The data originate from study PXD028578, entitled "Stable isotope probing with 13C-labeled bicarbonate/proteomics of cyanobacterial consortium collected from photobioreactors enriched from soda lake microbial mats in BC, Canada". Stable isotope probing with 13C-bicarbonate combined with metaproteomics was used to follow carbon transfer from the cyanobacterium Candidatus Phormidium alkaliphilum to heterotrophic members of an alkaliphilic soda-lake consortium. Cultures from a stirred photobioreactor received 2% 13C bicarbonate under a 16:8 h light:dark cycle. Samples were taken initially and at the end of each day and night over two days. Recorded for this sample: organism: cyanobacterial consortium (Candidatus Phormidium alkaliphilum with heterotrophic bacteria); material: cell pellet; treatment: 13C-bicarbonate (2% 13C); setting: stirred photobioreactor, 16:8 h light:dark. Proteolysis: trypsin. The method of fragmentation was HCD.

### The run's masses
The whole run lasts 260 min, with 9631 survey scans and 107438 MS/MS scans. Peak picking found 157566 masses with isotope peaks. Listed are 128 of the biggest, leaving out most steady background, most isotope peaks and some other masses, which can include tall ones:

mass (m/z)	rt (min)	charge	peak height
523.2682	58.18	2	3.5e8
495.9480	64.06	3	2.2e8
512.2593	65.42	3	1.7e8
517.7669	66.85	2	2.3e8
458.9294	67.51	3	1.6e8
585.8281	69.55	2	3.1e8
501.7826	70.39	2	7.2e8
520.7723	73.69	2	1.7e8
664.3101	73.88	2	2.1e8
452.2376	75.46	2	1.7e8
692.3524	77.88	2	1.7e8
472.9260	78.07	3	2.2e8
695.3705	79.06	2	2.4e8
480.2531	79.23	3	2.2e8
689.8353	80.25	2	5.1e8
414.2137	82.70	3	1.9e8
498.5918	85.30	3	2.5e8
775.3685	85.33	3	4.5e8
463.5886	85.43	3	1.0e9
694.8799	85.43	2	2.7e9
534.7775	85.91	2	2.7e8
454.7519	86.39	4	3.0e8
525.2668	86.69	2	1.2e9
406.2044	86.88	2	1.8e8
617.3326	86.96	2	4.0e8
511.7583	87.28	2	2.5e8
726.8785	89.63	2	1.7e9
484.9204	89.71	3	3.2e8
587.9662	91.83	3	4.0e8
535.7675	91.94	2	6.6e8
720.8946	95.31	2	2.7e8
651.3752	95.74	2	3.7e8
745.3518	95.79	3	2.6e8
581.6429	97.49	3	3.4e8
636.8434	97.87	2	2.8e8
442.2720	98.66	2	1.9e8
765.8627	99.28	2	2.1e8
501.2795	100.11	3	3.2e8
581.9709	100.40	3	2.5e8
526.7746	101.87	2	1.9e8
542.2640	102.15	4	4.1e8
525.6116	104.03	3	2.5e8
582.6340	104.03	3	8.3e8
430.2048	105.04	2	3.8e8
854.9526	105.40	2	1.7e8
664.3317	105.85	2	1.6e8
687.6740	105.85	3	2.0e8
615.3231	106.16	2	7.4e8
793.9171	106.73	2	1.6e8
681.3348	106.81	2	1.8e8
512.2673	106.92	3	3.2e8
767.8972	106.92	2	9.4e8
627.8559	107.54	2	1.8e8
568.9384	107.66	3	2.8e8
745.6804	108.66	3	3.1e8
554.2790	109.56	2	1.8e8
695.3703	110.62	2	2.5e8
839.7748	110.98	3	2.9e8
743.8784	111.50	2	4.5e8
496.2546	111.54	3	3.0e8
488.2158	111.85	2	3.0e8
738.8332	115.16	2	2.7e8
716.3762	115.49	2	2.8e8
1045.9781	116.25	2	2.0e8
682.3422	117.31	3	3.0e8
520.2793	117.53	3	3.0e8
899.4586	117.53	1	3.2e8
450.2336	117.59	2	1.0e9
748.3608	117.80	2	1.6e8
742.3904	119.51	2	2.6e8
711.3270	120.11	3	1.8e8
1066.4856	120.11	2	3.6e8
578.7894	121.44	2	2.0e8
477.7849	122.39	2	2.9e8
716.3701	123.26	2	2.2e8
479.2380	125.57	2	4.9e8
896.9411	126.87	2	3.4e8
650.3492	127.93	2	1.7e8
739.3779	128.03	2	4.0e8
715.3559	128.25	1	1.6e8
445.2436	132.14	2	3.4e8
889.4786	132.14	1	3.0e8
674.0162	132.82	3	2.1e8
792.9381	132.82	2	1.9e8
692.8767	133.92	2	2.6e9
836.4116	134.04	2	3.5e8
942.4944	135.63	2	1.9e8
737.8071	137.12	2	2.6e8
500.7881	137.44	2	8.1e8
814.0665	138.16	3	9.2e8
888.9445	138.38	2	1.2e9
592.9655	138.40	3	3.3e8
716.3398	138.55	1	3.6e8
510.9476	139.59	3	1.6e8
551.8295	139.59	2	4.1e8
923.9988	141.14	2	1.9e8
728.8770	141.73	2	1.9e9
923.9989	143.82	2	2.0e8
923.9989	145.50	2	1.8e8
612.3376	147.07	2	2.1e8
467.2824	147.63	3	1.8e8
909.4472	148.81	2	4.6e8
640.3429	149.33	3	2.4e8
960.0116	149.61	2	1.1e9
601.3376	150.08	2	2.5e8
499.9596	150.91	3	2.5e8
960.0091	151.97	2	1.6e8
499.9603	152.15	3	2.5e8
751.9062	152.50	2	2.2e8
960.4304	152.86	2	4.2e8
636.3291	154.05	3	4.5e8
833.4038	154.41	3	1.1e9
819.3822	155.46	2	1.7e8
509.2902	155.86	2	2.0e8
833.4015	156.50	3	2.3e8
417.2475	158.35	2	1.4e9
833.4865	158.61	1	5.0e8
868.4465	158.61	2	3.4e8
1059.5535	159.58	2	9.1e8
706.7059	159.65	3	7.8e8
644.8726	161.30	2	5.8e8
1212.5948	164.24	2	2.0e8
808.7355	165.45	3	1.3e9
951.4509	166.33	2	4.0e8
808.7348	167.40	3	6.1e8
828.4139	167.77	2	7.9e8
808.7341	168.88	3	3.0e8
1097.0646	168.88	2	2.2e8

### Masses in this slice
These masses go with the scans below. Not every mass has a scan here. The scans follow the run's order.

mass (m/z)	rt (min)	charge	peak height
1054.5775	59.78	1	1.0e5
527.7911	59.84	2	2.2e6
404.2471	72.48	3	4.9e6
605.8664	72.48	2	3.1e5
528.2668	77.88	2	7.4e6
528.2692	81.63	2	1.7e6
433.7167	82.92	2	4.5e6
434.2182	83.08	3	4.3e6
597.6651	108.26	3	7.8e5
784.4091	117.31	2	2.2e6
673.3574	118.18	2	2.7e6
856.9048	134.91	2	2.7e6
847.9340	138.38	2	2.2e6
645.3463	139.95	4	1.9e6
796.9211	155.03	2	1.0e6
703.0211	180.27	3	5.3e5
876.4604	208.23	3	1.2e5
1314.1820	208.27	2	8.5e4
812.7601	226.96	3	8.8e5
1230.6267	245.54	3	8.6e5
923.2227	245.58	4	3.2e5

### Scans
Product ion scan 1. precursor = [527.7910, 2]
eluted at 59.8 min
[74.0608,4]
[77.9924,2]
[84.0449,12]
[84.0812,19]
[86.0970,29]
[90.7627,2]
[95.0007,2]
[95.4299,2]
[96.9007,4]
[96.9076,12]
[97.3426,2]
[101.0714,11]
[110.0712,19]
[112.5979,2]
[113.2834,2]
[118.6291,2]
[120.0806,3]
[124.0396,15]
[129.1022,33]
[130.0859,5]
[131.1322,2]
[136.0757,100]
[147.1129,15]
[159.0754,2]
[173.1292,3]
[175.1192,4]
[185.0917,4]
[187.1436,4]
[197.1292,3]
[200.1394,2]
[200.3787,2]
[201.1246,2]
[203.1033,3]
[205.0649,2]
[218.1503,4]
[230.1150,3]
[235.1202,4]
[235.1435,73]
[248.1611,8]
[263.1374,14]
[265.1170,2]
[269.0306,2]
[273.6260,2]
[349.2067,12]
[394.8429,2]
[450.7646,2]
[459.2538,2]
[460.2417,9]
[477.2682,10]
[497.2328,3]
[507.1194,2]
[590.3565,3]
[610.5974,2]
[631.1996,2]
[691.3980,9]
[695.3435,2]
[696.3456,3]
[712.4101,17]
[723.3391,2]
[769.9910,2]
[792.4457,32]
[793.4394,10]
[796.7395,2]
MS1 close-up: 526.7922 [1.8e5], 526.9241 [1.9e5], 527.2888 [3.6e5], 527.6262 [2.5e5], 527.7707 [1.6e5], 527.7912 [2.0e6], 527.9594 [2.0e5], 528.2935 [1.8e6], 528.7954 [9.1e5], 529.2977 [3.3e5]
Fragment matches: 147.11 is y1 +K; 248.16 is y2 +T; 349.21 is y3 +T; 477.27 is y4 +Q; 590.36 is y5 +L; 691.40 is y6 +T; 792.45 is y7 +T; 263.14 is b2 +VY; 129.10 is y1-H2O; 130.09 is y1-NH3; 459.25 is y4-H2O; 460.24 is y4-NH3; 235.14 is a2; 185.09 is TT-H2O internal; 203.10 is TT internal; 230.12 is QT internal; 265.12 is YT internal; 74.06 is T immonium; 84.04 is Q-NH3 immonium; 84.08 is K-NH3 immonium; 86.10 is L/I immonium; 101.07 is Q immonium; 136.08 is Y immonium
Suggested sequence: VYTTLQTTK [99%]

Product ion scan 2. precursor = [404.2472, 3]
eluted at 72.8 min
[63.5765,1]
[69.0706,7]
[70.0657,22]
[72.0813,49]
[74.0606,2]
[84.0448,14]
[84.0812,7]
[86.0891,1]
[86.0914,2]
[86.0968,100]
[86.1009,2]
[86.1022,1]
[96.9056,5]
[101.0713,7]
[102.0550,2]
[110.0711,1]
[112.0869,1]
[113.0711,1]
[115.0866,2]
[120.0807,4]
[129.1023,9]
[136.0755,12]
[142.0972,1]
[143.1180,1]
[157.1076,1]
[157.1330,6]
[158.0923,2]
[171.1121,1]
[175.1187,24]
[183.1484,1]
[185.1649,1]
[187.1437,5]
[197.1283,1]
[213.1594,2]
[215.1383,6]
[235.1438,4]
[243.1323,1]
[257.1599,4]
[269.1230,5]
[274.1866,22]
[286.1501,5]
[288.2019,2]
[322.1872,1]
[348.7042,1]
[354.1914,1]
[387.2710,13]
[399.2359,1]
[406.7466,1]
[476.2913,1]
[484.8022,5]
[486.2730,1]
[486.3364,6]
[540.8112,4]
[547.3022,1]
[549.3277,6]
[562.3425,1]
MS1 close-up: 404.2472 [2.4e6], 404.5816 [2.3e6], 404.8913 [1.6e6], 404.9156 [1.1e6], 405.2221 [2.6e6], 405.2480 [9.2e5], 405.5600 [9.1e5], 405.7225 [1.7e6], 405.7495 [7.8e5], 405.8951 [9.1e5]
Fragment matches: 175.12 is y1 +R; 274.19 is y2 +V; 387.27 is y3 +L; 486.34 is y4 +V; 406.75 is y7^2 +PTQ; 484.80 is y8^2 +R; 549.33 is y9^2 +E; 243.13 is b2 +IE; 399.24 is b3 +R; 157.11 is y1-H2O; 158.09 is y1-NH3; 257.16 is y2-NH3; 476.29 is y8-NH3^2; 540.81 is y9-NH3^2; 354.19 is b6-H2O^2; 215.14 is a2; 185.16 is VL-CO internal; 213.16 is VL internal; 286.15 is ER internal; 70.07 is P immonium; 72.08 is V immonium; 74.06 is T immonium; 84.04 is E-H2O immonium; 86.10 is L/I immonium; 101.07 is Q immonium; 102.06 is E immonium; 112.09 is R-NH3 immonium
Suggested sequence: IERPTQVLVR [99%]

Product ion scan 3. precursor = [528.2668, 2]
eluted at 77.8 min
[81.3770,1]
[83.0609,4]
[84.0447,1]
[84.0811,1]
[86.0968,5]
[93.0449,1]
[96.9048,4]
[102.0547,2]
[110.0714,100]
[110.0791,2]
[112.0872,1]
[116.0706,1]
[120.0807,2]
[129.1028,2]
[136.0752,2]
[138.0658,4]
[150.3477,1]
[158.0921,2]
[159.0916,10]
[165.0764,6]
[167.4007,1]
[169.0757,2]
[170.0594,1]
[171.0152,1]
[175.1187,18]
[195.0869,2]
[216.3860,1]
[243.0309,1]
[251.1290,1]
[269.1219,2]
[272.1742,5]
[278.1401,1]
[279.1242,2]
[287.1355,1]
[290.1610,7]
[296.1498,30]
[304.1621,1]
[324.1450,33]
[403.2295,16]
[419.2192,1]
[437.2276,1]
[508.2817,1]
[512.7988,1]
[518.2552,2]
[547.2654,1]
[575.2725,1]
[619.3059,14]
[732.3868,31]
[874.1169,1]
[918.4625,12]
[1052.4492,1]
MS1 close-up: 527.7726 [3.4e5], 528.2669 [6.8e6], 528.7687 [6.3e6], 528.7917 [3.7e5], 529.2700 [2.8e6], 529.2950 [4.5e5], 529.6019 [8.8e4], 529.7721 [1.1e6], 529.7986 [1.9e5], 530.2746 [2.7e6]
Fragment matches: 175.12 is y1 +R; 304.16 is y2 +E; 403.23 is y3 +V; 518.26 is y4 +D; 619.31 is y5 +T; 732.39 is y6 +I; 918.46 is y7 +W; 324.15 is b2 +HW; 437.23 is b3 +I; 158.09 is y1-NH3; 287.14 is y2-NH3; 419.22 is b3-H2O; 296.15 is a2; 84.04 is E-H2O immonium; 86.10 is L/I immonium; 102.05 is E immonium; 110.07 is H immonium; 112.09 is R-NH3 immonium; 159.09 is W immonium
Suggested sequence: HWITDVER [99%]

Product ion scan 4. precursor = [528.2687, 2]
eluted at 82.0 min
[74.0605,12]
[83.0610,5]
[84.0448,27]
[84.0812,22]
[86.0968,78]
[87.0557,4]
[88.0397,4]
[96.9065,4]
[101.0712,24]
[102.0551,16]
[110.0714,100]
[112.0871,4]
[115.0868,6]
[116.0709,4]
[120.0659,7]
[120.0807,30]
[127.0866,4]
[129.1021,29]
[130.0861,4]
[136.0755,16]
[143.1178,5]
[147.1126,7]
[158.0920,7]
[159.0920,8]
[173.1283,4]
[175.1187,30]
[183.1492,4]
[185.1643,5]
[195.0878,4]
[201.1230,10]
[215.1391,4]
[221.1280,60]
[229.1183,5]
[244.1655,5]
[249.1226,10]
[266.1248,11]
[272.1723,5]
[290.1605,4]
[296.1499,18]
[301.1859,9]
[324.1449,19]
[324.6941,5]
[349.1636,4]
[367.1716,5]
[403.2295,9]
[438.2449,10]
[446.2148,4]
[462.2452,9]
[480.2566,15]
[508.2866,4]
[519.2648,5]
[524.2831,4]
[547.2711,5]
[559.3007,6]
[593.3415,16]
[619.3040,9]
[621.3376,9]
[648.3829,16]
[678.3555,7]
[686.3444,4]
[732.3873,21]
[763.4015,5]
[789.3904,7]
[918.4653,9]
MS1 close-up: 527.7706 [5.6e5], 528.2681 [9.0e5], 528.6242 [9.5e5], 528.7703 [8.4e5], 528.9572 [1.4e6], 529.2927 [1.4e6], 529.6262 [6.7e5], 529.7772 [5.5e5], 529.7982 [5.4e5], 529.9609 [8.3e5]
Same precursor as scan 3, but 4 min later. Recurring here: that scan's b2, y1, y3, y5, y6 and y7.
Fragment matches: 175.12 is y1 +R; 403.23 is y3 +VE; 619.30 is y5 +TD; 732.39 is y6 +I; 918.47 is y7 +W; 324.14 is b2 +HW; 158.09 is y1-NH3; 296.15 is a2; 519.26 is prec-H2O^2; 74.06 is T immonium; 84.04 is E-H2O immonium; 86.10 is L/I immonium; 88.04 is D immonium; 102.06 is E immonium; 110.07 is H immonium; 112.09 is R-NH3 immonium; 159.09 is W immonium
Suggested sequence: HWITDVER [99%]
Probably mixed in: HQTIIVEDPIHGPK (3+, m/z 528.62): 147.11 is y1; 244.17 is y2; 266.12 is b2; 301.19 is y3; 367.17 is b3; 438.24 is y4; 480.26 is b4; 593.34 is b5; 648.38 is y6

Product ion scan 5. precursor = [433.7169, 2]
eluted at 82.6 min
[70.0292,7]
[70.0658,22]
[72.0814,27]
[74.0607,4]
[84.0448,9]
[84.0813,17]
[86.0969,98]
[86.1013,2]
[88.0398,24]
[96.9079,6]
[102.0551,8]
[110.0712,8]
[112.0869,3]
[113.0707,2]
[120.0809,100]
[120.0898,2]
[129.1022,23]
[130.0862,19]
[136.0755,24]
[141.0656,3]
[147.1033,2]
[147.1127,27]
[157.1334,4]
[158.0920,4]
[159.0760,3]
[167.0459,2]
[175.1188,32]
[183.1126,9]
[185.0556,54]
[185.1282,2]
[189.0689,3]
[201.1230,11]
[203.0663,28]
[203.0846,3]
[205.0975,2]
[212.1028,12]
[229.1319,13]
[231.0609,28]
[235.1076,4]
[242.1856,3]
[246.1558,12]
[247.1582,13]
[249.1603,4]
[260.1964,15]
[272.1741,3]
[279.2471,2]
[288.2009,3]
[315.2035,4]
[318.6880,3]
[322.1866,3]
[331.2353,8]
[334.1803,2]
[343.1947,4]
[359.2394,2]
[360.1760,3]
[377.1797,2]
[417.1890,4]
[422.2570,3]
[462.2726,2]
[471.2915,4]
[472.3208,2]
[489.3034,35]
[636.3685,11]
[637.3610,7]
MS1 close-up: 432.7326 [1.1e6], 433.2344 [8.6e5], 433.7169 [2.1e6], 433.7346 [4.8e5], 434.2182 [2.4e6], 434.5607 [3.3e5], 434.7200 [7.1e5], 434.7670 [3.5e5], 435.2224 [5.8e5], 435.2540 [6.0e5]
Fragment matches: 147.11 is y1 +K; 260.20 is y2 +I; 331.24 is y3 +A; 489.30 is y5 +GT; 636.37 is y6 +F; 318.69 is y6^2; 231.06 is b2 +DD; 129.10 is y1-H2O; 130.09 is y1-NH3; 242.19 is y2-H2O; 471.29 is y5-H2O; 88.04 is a1; 203.07 is a2; 141.07 is GT-H2O internal; 157.13 is AI-CO internal; 159.08 is GT internal; 185.13 is AI internal; 205.10 is FG internal; 343.19 is GTAI internal; 377.18 is FGTA internal; 74.06 is T immonium; 84.08 is K-NH3 immonium; 86.10 is L/I immonium; 120.08 is F immonium
Suggested sequence: DDFGTAIK [80%]

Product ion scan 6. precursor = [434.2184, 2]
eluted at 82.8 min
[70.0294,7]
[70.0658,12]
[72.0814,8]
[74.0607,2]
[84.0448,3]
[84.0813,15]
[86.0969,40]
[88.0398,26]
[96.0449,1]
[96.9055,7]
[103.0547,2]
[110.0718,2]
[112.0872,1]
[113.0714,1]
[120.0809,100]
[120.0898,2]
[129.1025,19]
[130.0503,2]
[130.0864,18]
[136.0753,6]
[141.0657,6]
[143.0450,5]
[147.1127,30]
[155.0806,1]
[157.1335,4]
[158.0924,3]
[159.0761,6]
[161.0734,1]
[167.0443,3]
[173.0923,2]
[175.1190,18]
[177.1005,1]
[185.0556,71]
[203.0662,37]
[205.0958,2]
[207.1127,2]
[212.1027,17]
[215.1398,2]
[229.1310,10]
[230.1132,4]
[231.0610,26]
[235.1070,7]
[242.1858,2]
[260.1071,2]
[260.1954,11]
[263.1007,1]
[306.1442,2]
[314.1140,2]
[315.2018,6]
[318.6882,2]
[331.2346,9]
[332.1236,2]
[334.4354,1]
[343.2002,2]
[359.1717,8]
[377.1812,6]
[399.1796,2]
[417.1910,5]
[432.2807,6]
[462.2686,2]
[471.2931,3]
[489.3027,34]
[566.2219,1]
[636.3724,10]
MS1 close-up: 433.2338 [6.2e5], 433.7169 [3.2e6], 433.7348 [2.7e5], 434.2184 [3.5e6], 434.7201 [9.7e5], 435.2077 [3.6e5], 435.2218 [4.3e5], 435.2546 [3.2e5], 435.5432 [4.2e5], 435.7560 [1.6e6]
Fragment matches: 147.11 is y1 +K; 260.20 is y2 +I; 331.23 is y3 +A; 432.28 is y4 +T; 489.30 is y5 +G; 636.37 is y6 +F; 318.69 is y6^2; 231.06 is b2 +DD; 129.10 is y1-H2O; 130.09 is y1-NH3; 242.19 is y2-H2O; 471.29 is y5-H2O; 88.04 is a1; 203.07 is a2; 141.07 is GT-H2O internal; 155.08 is TA-H2O internal; 159.08 is GT internal; 173.09 is TA internal; 177.10 is FG-CO internal; 205.10 is FG internal; 212.10 is GTA-H2O internal; 230.11 is GTA internal; 235.11 is DF-CO internal; 263.10 is DF internal; 306.14 is FGT internal; 343.20 is GTAI internal; 377.18 is FGTA internal; 74.06 is T immonium; 84.08 is K-NH3 immonium; 86.10 is L/I immonium; 120.08 is F immonium
Suggested sequence: DDFGTAIK as its M+1 isotope [99%]

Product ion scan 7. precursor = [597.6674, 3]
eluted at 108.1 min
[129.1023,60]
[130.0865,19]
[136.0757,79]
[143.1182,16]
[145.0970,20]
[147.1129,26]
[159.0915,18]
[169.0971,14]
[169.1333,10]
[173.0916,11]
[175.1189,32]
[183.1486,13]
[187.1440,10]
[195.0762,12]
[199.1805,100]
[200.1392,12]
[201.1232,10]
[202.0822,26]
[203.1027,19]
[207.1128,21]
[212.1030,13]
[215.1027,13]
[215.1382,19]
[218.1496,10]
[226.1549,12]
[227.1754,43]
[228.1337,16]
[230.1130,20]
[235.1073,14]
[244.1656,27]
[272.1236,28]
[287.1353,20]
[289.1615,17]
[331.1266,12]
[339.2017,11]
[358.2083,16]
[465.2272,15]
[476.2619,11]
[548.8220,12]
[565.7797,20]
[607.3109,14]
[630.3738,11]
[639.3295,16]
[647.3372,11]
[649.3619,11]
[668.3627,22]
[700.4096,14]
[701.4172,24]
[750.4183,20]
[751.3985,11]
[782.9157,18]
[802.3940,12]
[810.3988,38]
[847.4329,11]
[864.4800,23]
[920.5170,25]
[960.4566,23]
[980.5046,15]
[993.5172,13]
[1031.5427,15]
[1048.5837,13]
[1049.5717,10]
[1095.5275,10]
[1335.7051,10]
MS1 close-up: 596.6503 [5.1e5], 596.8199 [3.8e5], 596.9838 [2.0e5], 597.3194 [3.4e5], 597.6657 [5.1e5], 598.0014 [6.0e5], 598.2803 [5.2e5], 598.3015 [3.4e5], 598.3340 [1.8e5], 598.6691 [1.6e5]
Fragment matches: 147.11 is y1 +K; 244.17 is y2 +P; 358.21 is y3 +N; 649.36 is y5 +YK; 750.42 is y6 +T; 920.52 is y8 +GL; 1048.58 is y9 +Q; 1335.71 is y12 +GMV; 668.36 is y12^2; 782.92 is y14^2 +TQ; 227.18 is b2 +LL; 129.10 is y1-H2O; 130.09 is y1-NH3; 226.15 is y2-H2O; 1031.54 is y9-NH3; 199.18 is a2; 287.14 is TQG internal; 136.08 is Y immonium
Suggested sequence: LLTQGMVQGLTYKNPK [99%]

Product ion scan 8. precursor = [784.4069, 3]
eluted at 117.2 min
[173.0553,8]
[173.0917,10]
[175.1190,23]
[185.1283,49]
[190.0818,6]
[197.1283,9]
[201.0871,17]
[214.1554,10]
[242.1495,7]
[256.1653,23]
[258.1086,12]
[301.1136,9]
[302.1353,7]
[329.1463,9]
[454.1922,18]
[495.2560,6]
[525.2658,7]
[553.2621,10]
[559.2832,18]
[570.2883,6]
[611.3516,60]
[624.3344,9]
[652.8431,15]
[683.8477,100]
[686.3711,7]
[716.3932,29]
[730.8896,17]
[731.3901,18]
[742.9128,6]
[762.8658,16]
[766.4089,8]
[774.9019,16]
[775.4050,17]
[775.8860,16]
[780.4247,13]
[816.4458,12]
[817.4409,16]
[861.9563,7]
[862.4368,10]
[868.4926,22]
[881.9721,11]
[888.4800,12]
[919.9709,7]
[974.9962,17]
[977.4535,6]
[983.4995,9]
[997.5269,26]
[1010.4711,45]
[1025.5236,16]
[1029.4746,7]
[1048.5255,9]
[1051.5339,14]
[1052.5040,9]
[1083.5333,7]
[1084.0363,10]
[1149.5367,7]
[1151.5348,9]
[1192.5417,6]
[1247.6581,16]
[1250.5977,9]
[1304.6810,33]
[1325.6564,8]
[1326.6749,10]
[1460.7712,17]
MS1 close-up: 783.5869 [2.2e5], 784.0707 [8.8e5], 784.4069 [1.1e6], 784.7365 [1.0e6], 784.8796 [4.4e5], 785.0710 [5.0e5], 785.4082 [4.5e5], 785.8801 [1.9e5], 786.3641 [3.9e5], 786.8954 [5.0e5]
Fragment matches: 716.39 is y6; 817.44 is y7 +T; 888.48 is y8 +A; 1051.53 is y9 +Y; 1247.66 is y11 +PV; 624.33 is y11^2; 1304.68 is y12 +G; 652.84 is y12^2; 1460.77 is y14 +GV; 730.89 is y14^2; 780.42 is y15^2 +V; 861.96 is y16^2 +Y; 983.50 is y19^2 +GAD; 1083.53 is y21^2 +AE; 185.13 is b2 +AL; 256.17 is b3 +A; 495.26 is b6-H2O; 258.11 is AEG internal; 329.15 is AEGA internal; 570.29 is PTKQD internal; 731.39 is y14^2+i; 1084.04 is y21^2+i
Suggested sequence: ALAEGADYVGVGPVYATPTKQDK as its M+1 isotope [99%]

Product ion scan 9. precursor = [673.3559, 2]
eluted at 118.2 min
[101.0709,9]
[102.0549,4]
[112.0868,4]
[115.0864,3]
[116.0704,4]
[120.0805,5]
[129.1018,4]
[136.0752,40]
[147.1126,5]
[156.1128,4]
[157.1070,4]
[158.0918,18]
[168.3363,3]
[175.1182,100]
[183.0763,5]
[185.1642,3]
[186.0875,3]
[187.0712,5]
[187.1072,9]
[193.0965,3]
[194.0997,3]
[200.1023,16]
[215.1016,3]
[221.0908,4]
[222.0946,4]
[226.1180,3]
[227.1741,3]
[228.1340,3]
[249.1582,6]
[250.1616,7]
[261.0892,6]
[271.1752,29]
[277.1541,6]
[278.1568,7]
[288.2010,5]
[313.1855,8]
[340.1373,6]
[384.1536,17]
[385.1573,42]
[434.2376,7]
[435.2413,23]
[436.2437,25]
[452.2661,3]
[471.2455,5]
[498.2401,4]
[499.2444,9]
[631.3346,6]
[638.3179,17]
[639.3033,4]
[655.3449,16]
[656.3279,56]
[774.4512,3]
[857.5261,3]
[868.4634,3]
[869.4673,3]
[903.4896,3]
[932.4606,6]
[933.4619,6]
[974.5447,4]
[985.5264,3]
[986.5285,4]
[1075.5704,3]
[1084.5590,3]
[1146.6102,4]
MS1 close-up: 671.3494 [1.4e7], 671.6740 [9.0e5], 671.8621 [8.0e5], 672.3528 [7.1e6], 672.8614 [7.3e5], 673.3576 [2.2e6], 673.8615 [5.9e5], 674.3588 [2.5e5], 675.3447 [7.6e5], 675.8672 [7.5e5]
Fragment matches: 147.11 is y1 +K; 774.45 is y7; 903.49 is y8 +E; 974.54 is y9 +A; 1075.57 is y10 +T; 1146.61 is y11 +A; 200.10 is b2 +AQ; 129.10 is y1-H2O; 183.08 is b2-NH3; 101.07 is Q immonium; 102.05 is E immonium
Suggested sequence: AQATAEAMQILAK [90%]

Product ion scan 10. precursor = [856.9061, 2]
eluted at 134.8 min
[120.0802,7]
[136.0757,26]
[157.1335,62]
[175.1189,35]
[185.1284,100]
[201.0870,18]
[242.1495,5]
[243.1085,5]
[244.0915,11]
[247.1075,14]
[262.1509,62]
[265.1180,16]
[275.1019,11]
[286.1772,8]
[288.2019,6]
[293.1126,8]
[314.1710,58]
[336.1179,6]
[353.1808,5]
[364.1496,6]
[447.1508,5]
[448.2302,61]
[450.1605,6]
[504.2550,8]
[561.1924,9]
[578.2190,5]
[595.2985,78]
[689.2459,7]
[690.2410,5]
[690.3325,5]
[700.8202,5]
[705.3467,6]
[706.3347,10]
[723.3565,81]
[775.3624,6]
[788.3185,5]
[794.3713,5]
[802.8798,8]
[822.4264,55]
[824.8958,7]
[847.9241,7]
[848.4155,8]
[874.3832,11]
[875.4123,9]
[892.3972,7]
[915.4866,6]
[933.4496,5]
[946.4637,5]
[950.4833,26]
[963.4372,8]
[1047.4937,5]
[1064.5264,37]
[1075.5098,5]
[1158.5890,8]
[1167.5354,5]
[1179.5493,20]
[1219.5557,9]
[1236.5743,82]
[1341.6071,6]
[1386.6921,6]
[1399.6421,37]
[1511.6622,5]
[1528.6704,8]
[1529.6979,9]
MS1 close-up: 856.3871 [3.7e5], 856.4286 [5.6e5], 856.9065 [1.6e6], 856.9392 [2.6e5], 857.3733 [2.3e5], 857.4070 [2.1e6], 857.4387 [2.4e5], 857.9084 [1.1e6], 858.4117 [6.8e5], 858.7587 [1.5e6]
Fragment matches: 175.12 is y1 +R; 262.15 is y2 +S; 448.23 is y3 +W; 595.30 is y4 +F; 723.36 is y5 +Q; 822.43 is y6 +V; 950.48 is y7 +Q; 1064.53 is y8 +N; 1179.55 is y9 +D; 1236.57 is y10 +G; 1399.64 is y11 +Y; 1528.67 is y12 +E; 185.13 is b2 +LA; 314.17 is b3 +E; 705.35 is y5-H2O; 706.33 is y5-NH3; 933.45 is y7-NH3; 1047.49 is y8-NH3; 1219.56 is y10-NH3; 1511.66 is y12-NH3; 157.13 is a2; 286.18 is a3; 201.09 is AE internal; 243.11 is NQ internal; 265.12 is EY-CO internal; 275.10 is EY-H2O internal; 293.11 is EY internal; 336.12 is YGD internal; 364.15 is AEY internal; 450.16 is YGDN internal; 120.08 is F immonium; 136.08 is Y immonium
Suggested sequence: LAEYGDNQVQFWSR [99%]

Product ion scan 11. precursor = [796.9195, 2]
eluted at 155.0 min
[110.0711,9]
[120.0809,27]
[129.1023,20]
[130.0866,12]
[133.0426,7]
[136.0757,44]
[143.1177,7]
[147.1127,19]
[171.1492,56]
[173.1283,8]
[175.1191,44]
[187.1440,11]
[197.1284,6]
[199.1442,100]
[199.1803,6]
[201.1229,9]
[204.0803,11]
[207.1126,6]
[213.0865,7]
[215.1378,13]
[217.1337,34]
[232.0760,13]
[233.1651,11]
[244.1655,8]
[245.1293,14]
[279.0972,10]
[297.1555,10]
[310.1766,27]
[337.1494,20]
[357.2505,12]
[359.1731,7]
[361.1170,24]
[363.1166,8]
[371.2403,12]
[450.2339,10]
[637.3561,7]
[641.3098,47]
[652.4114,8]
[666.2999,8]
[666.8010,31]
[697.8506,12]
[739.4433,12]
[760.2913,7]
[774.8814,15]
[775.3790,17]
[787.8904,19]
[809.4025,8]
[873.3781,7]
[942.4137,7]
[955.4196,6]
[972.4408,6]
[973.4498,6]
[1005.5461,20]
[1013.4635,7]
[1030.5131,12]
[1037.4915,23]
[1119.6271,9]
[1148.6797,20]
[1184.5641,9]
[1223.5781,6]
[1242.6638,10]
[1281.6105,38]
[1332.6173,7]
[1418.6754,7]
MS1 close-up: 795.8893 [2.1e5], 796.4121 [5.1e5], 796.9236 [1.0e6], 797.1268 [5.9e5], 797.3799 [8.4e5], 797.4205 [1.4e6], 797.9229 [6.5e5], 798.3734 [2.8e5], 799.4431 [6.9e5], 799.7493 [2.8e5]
Fragment matches: 147.11 is y1 +K; 310.18 is y2 +Y; 637.36 is y5 +DLV; 809.40 is y7 +GD; 1037.49 is y9 +NN; 1184.56 is y10 +F; 1281.61 is y11 +P; 641.31 is y11^2; 697.85 is y12^2 +I; 199.14 is b2 +VV; 129.10 is y1-H2O; 130.09 is y1-NH3; 171.15 is a2; 217.13 is PF-CO internal; 245.13 is PF internal; 359.17 is PFN internal; 120.08 is F immonium; 136.08 is Y immonium
Suggested sequence: VVIPFNNGDDLVYK [99%]

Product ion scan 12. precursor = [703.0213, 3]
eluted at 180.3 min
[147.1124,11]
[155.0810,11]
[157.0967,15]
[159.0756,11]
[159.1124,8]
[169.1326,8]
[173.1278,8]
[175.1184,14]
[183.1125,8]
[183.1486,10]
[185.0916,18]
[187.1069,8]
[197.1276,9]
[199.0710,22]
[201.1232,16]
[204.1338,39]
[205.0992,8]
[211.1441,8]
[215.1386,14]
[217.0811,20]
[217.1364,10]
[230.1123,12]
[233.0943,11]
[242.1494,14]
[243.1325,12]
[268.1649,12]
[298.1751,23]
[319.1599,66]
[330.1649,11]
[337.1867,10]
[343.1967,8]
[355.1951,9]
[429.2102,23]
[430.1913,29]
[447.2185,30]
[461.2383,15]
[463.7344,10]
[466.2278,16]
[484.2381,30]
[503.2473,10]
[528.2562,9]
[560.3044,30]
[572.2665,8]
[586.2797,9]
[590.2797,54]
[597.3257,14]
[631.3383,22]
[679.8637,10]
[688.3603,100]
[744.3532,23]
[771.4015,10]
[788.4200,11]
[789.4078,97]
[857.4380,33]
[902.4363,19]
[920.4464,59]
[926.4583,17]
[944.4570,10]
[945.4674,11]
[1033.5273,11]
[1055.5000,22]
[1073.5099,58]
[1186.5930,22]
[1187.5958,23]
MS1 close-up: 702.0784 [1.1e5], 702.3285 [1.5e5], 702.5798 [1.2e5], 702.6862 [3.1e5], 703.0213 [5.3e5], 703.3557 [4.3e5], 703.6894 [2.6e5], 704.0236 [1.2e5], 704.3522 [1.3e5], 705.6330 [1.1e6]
Fragment matches: 147.11 is y1 +K; 204.13 is y2 +G; 319.16 is y3 +N[+0.9840]; 447.22 is y4 +Q; 560.30 is y5 +I; 631.34 is y6 +A; 688.36 is y7 +G; 789.41 is y8 +T; 920.45 is y9 +M; 1033.53 is y10 +I; 185.09 is b2 +SP; 298.18 is b3 +I; 461.24 is b4 +Y; 590.28 is b5 +E; 744.35 is b7 +PG; 857.44 is b8 +L; 1073.51 is b10 +SE; 1186.59 is b11 +I; 187.11 is y2-NH3; 429.21 is y4-H2O; 430.19 is y4-NH3; 771.40 is y8-H2O; 902.44 is y9-H2O; 572.27 is b5-H2O; 926.46 is b9-H2O; 1055.50 is b10-H2O; 157.10 is a2; 155.08 is PG internal; 159.08 is TG internal; 173.13 is LS-CO internal; 183.11 is LS-H2O internal; 183.15 is PI-CO internal; 199.07 is SE-H2O internal; 201.12 is LS internal; 205.10 is MT-CO internal; 211.14 is PI internal; 215.14 is EI-CO internal; 217.08 is SE internal; 230.11 is TGA internal; 233.09 is MT internal; 242.15 is IQ internal; 243.13 is EI internal; 268.16 is PGL internal; 330.16 is LSE internal; 343.20 is TGAI internal; 355.20 is PGLS internal; 484.24 is PGLSE internal; 503.25 is PIYE internal; 597.33 is PGLSEI internal; 1187.60 is b11+i
Suggested sequence: SPIYEPGLSEIMTGAIQN[+0.9840]GK as its M+1 isotope [90%]

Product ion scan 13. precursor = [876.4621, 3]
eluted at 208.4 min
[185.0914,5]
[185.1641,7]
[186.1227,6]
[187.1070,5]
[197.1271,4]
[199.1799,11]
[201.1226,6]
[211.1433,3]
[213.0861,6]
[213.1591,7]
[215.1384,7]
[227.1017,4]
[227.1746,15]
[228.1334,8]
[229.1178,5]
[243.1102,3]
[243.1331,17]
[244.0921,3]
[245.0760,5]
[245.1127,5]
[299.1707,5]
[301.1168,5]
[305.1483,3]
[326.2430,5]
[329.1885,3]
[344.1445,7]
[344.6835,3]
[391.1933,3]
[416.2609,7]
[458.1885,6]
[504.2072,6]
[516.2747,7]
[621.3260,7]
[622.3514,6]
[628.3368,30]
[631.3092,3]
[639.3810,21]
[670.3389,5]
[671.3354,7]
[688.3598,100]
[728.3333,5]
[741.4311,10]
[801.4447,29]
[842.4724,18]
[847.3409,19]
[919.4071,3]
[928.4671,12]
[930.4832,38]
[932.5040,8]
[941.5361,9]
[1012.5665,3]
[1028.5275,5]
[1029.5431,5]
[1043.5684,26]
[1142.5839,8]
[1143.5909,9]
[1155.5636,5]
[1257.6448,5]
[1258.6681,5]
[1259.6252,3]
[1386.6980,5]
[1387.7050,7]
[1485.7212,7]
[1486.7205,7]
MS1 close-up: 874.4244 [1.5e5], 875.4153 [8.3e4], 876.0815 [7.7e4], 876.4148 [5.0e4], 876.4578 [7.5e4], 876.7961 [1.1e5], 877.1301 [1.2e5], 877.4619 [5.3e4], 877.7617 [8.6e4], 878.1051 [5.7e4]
Fragment matches: 391.19 is y3 +SER; 688.36 is y6 +PSL; 344.68 is y6^2; 801.44 is y7 +I; 930.48 is y8 +E; 1043.57 is y9 +L; 1386.70 is y12 +EDV; 227.17 is b2 +LI; 326.24 is b3 +V; 639.38 is b6 +QNA; 671.34 is y6-NH3; 1142.58 is y20-H2O^2; 622.35 is b6-NH3; 199.18 is a2; 185.09 is PS internal; 185.16 is IV-CO internal; 201.12 is SL internal; 211.14 is IP internal; 213.16 is IV internal; 215.14 is LE-CO internal; 228.13 is VQ internal; 229.12 is VE internal; 243.11 is QN internal; 243.13 is LE internal; 245.08 is ED internal; 344.14 is VED internal; 1387.71 is y12+i
Suggested sequence: LIVQNAPYDKVEDVLEIPSLSER [90%]

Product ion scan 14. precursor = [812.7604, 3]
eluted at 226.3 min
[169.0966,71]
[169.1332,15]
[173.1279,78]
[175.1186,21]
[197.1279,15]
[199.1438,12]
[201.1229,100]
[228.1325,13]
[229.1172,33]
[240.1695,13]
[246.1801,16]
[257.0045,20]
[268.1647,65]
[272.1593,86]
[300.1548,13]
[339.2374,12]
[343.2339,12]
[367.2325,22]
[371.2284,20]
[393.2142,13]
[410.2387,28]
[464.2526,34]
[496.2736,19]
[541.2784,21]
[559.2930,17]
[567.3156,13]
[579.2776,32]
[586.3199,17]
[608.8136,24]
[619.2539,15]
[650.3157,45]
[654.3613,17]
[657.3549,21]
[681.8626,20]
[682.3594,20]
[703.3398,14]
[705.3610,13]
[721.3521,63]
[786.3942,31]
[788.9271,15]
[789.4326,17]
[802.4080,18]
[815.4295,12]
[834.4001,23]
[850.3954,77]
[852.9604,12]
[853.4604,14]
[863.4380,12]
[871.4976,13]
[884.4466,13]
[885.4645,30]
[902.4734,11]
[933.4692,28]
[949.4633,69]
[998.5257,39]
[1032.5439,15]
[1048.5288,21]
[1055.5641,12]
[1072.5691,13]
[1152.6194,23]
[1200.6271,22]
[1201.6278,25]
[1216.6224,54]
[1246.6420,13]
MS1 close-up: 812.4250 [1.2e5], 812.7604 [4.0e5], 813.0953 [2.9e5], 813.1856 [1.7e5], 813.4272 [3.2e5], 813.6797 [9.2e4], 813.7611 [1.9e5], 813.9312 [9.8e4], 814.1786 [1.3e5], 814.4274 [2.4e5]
Fragment matches: 246.18 is y2 +VK; 393.21 is y3 +M[+15.9949]; 464.25 is y4 +A; 579.28 is y5 +D; 650.32 is y6 +A; 721.35 is y7 +A; 850.40 is y8 +E; 949.46 is y9 +V; 1048.53 is y10 +V; 1216.62 is y12 +PA; 608.81 is y12^2; 201.12 is b2 +SI; 272.16 is b3 +A; 371.23 is b4 +V; 559.29 is b6 +GM; 1072.57 is b11; 586.32 is y6-CH4SO; 657.35 is y7-CH4SO; 703.34 is y7-H2O; 786.39 is y8-CH4SO; 885.46 is y9-CH4SO; 1055.56 is y11-CH4SO; 1152.62 is y12-CH4SO; 410.24 is b5-H2O; 541.28 is b6-H2O; 654.36 is b7-H2O; 884.45 is b9-H2O; 1201.63 is b12-H2O; 173.13 is a2; 343.23 is a4; 169.10 is PA internal; 199.14 is VV internal; 228.13 is AVG internal; 229.12 is VE internal; 268.16 is PAV internal; 300.15 is VEA internal; 367.23 is PAVV internal; 496.27 is PAVVE internal; 567.32 is PAVVEA internal
Suggested sequence: SIAVGMIETLGFPAVVEAADAM[+15.9949]VK as its M+1 isotope [95%]

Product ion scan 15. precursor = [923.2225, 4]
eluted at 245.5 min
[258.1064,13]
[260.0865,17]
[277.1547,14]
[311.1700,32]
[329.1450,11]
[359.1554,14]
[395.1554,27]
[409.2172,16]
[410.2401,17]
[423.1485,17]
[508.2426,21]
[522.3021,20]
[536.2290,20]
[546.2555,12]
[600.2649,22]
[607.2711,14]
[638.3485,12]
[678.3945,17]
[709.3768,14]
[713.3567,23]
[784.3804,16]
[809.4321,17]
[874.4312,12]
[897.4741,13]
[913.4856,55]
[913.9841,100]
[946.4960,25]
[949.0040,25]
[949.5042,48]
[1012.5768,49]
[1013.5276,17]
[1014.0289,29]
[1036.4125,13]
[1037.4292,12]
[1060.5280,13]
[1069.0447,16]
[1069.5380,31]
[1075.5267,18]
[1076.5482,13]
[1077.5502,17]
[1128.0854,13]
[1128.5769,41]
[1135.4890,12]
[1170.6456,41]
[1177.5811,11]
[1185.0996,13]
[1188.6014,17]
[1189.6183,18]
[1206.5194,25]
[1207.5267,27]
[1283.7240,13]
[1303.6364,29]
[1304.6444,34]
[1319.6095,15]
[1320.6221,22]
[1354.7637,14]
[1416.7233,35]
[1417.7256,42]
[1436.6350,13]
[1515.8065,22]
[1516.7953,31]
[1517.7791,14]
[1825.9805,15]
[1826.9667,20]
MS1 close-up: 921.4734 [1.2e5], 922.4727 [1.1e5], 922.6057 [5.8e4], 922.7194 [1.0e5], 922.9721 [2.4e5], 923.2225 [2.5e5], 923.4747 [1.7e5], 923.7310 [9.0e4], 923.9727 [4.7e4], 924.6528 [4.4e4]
Fragment matches: 409.22 is y3 +FSR; 522.30 is y4 +L; 678.39 is y6 +GV; 809.43 is y7 +M; 946.50 is y8 +H; 1075.53 is y9 +E; 1188.60 is y10 +L; 1303.64 is y11 +D; 1416.72 is y12 +I; 1515.81 is y13 +V; 1825.98 is y16 +PNV; 913.49 is y16^2; 949.00 is y17^2 +A; 1013.53 is y18^2 +E; 1077.55 is y19^2 +Q; 1128.09 is y20^2 +T; 260.09 is b3 +GSD; 423.15 is b4 +Y; 536.23 is b5 +L; 607.27 is b6 +A; 1036.41 is b10; 1135.49 is b11 +V; 1206.52 is b12 +A; 1319.61 is b13 +L; 1069.04 is y19-NH3^2; 395.16 is a4; 508.24 is a5; 311.17 is PNV internal; 329.15 is QEA internal; 359.16 is TQE internal; 410.24 is PNVV internal; 638.35 is PNVVID internal; 913.98 is y16^2+i; 949.50 is y17^2+i; 1014.03 is y18^2+i; 1069.54 is y19-NH3^2+i; 1207.53 is b12+i; 1304.64 is y11+i; 1320.62 is b13+i; 1417.73 is y12+i
Suggested sequence: GSDYLADQDAVALLTQEAPNVVIDLEHMGVLFSR as its M+3 isotope [98%]

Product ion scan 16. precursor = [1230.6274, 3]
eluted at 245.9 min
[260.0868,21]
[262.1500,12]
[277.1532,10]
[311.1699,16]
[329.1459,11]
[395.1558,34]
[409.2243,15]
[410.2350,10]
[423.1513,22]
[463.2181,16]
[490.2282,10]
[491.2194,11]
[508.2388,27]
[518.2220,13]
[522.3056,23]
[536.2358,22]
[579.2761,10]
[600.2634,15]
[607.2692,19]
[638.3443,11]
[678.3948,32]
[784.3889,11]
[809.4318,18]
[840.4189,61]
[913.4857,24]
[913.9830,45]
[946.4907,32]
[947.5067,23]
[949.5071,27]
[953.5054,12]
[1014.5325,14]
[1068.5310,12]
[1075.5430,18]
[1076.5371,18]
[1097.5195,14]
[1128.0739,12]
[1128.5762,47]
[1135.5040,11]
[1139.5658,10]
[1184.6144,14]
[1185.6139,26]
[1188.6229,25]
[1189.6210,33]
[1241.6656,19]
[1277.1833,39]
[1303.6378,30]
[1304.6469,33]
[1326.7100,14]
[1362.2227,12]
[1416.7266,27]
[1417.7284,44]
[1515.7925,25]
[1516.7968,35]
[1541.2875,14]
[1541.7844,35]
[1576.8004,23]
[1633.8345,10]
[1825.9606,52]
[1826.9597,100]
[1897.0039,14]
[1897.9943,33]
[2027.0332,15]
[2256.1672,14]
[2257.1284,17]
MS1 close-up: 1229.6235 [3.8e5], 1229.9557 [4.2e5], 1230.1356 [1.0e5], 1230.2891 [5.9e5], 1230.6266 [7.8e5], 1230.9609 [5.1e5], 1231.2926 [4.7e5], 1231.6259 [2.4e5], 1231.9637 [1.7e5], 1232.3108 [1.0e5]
Fragment matches: 262.15 is y2 +SR; 409.22 is y3 +F; 522.31 is y4 +L; 678.39 is y6 +GV; 809.43 is y7 +M; 946.49 is y8 +H; 1075.54 is y9 +E; 1188.62 is y10 +L; 1303.64 is y11 +D; 1416.73 is y12 +I; 1515.79 is y13 +V; 1826.96 is y16 +PN[+0.9840]V; 913.98 is y16^2; 1897.99 is y17 +A; 949.51 is y17^2; 2027.03 is y18 +E; 2256.17 is y20 +TQ; 1128.58 is y20^2; 1241.67 is y22^2 +LL; 1277.18 is y23^2 +A; 1326.71 is y24^2 +V; 1362.22 is y25^2 +A; 1541.29 is y28^2 +DQD; 1576.80 is y29^2 +A; 260.09 is b3 +GSD; 423.15 is b4 +Y; 536.24 is b5 +L; 607.27 is b6 +A; 1135.50 is b11; 518.22 is b5-H2O; 395.16 is a4; 508.24 is a5; 579.28 is a6; 277.15 is YL internal; 329.15 is QEA internal; 463.22 is DYLA internal; 1076.54 is y9+i; 1189.62 is y10+i; 1304.65 is y11+i; 1417.73 is y12+i; 1516.80 is y13+i; 1541.78 is y28^2+i
Suggested sequence: GSDYLADQDAVALLTQEAPN[+0.9840]VVIDLEHMGVLFSR as its M+2 isotope [85%]

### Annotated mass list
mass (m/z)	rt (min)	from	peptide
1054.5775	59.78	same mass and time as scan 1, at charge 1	VYTTLQTTK
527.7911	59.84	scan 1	VYTTLQTTK
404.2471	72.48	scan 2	IERPTQVLVR
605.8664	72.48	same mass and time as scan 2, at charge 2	IERPTQVLVR
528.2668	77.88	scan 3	HWITDVER
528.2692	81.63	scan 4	HWITDVER
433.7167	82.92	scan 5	DDFGTAIK (uncertain)
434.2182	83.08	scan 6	DDFGTAIK as its M+1 isotope
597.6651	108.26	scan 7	LLTQGMVQGLTYKNPK
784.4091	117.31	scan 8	ALAEGADYVGVGPVYATPTKQDK as its M+1 isotope
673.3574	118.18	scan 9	AQATAEAMQILAK
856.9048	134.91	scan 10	LAEYGDNQVQFWSR
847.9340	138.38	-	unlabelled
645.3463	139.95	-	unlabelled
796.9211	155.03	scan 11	VVIPFNNGDDLVYK
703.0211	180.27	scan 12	SPIYEPGLSEIMTGAIQN[+0.9840]GK as its M+1 isotope
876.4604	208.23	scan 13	LIVQNAPYDKVEDVLEIPSLSER
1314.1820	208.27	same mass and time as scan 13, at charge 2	LIVQNAPYDKVEDVLEIPSLSER
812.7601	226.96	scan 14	SIAVGMIETLGFPAVVEAADAM[+15.9949]VK as its M+1 isotope
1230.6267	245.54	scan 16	GSDYLADQDAVALLTQEAPN[+0.9840]VVIDLEHMGVLFSR as its M+2 isotope
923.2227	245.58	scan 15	GSDYLADQDAVALLTQEAPNVVIDLEHMGVLFSR as its M+3 isotope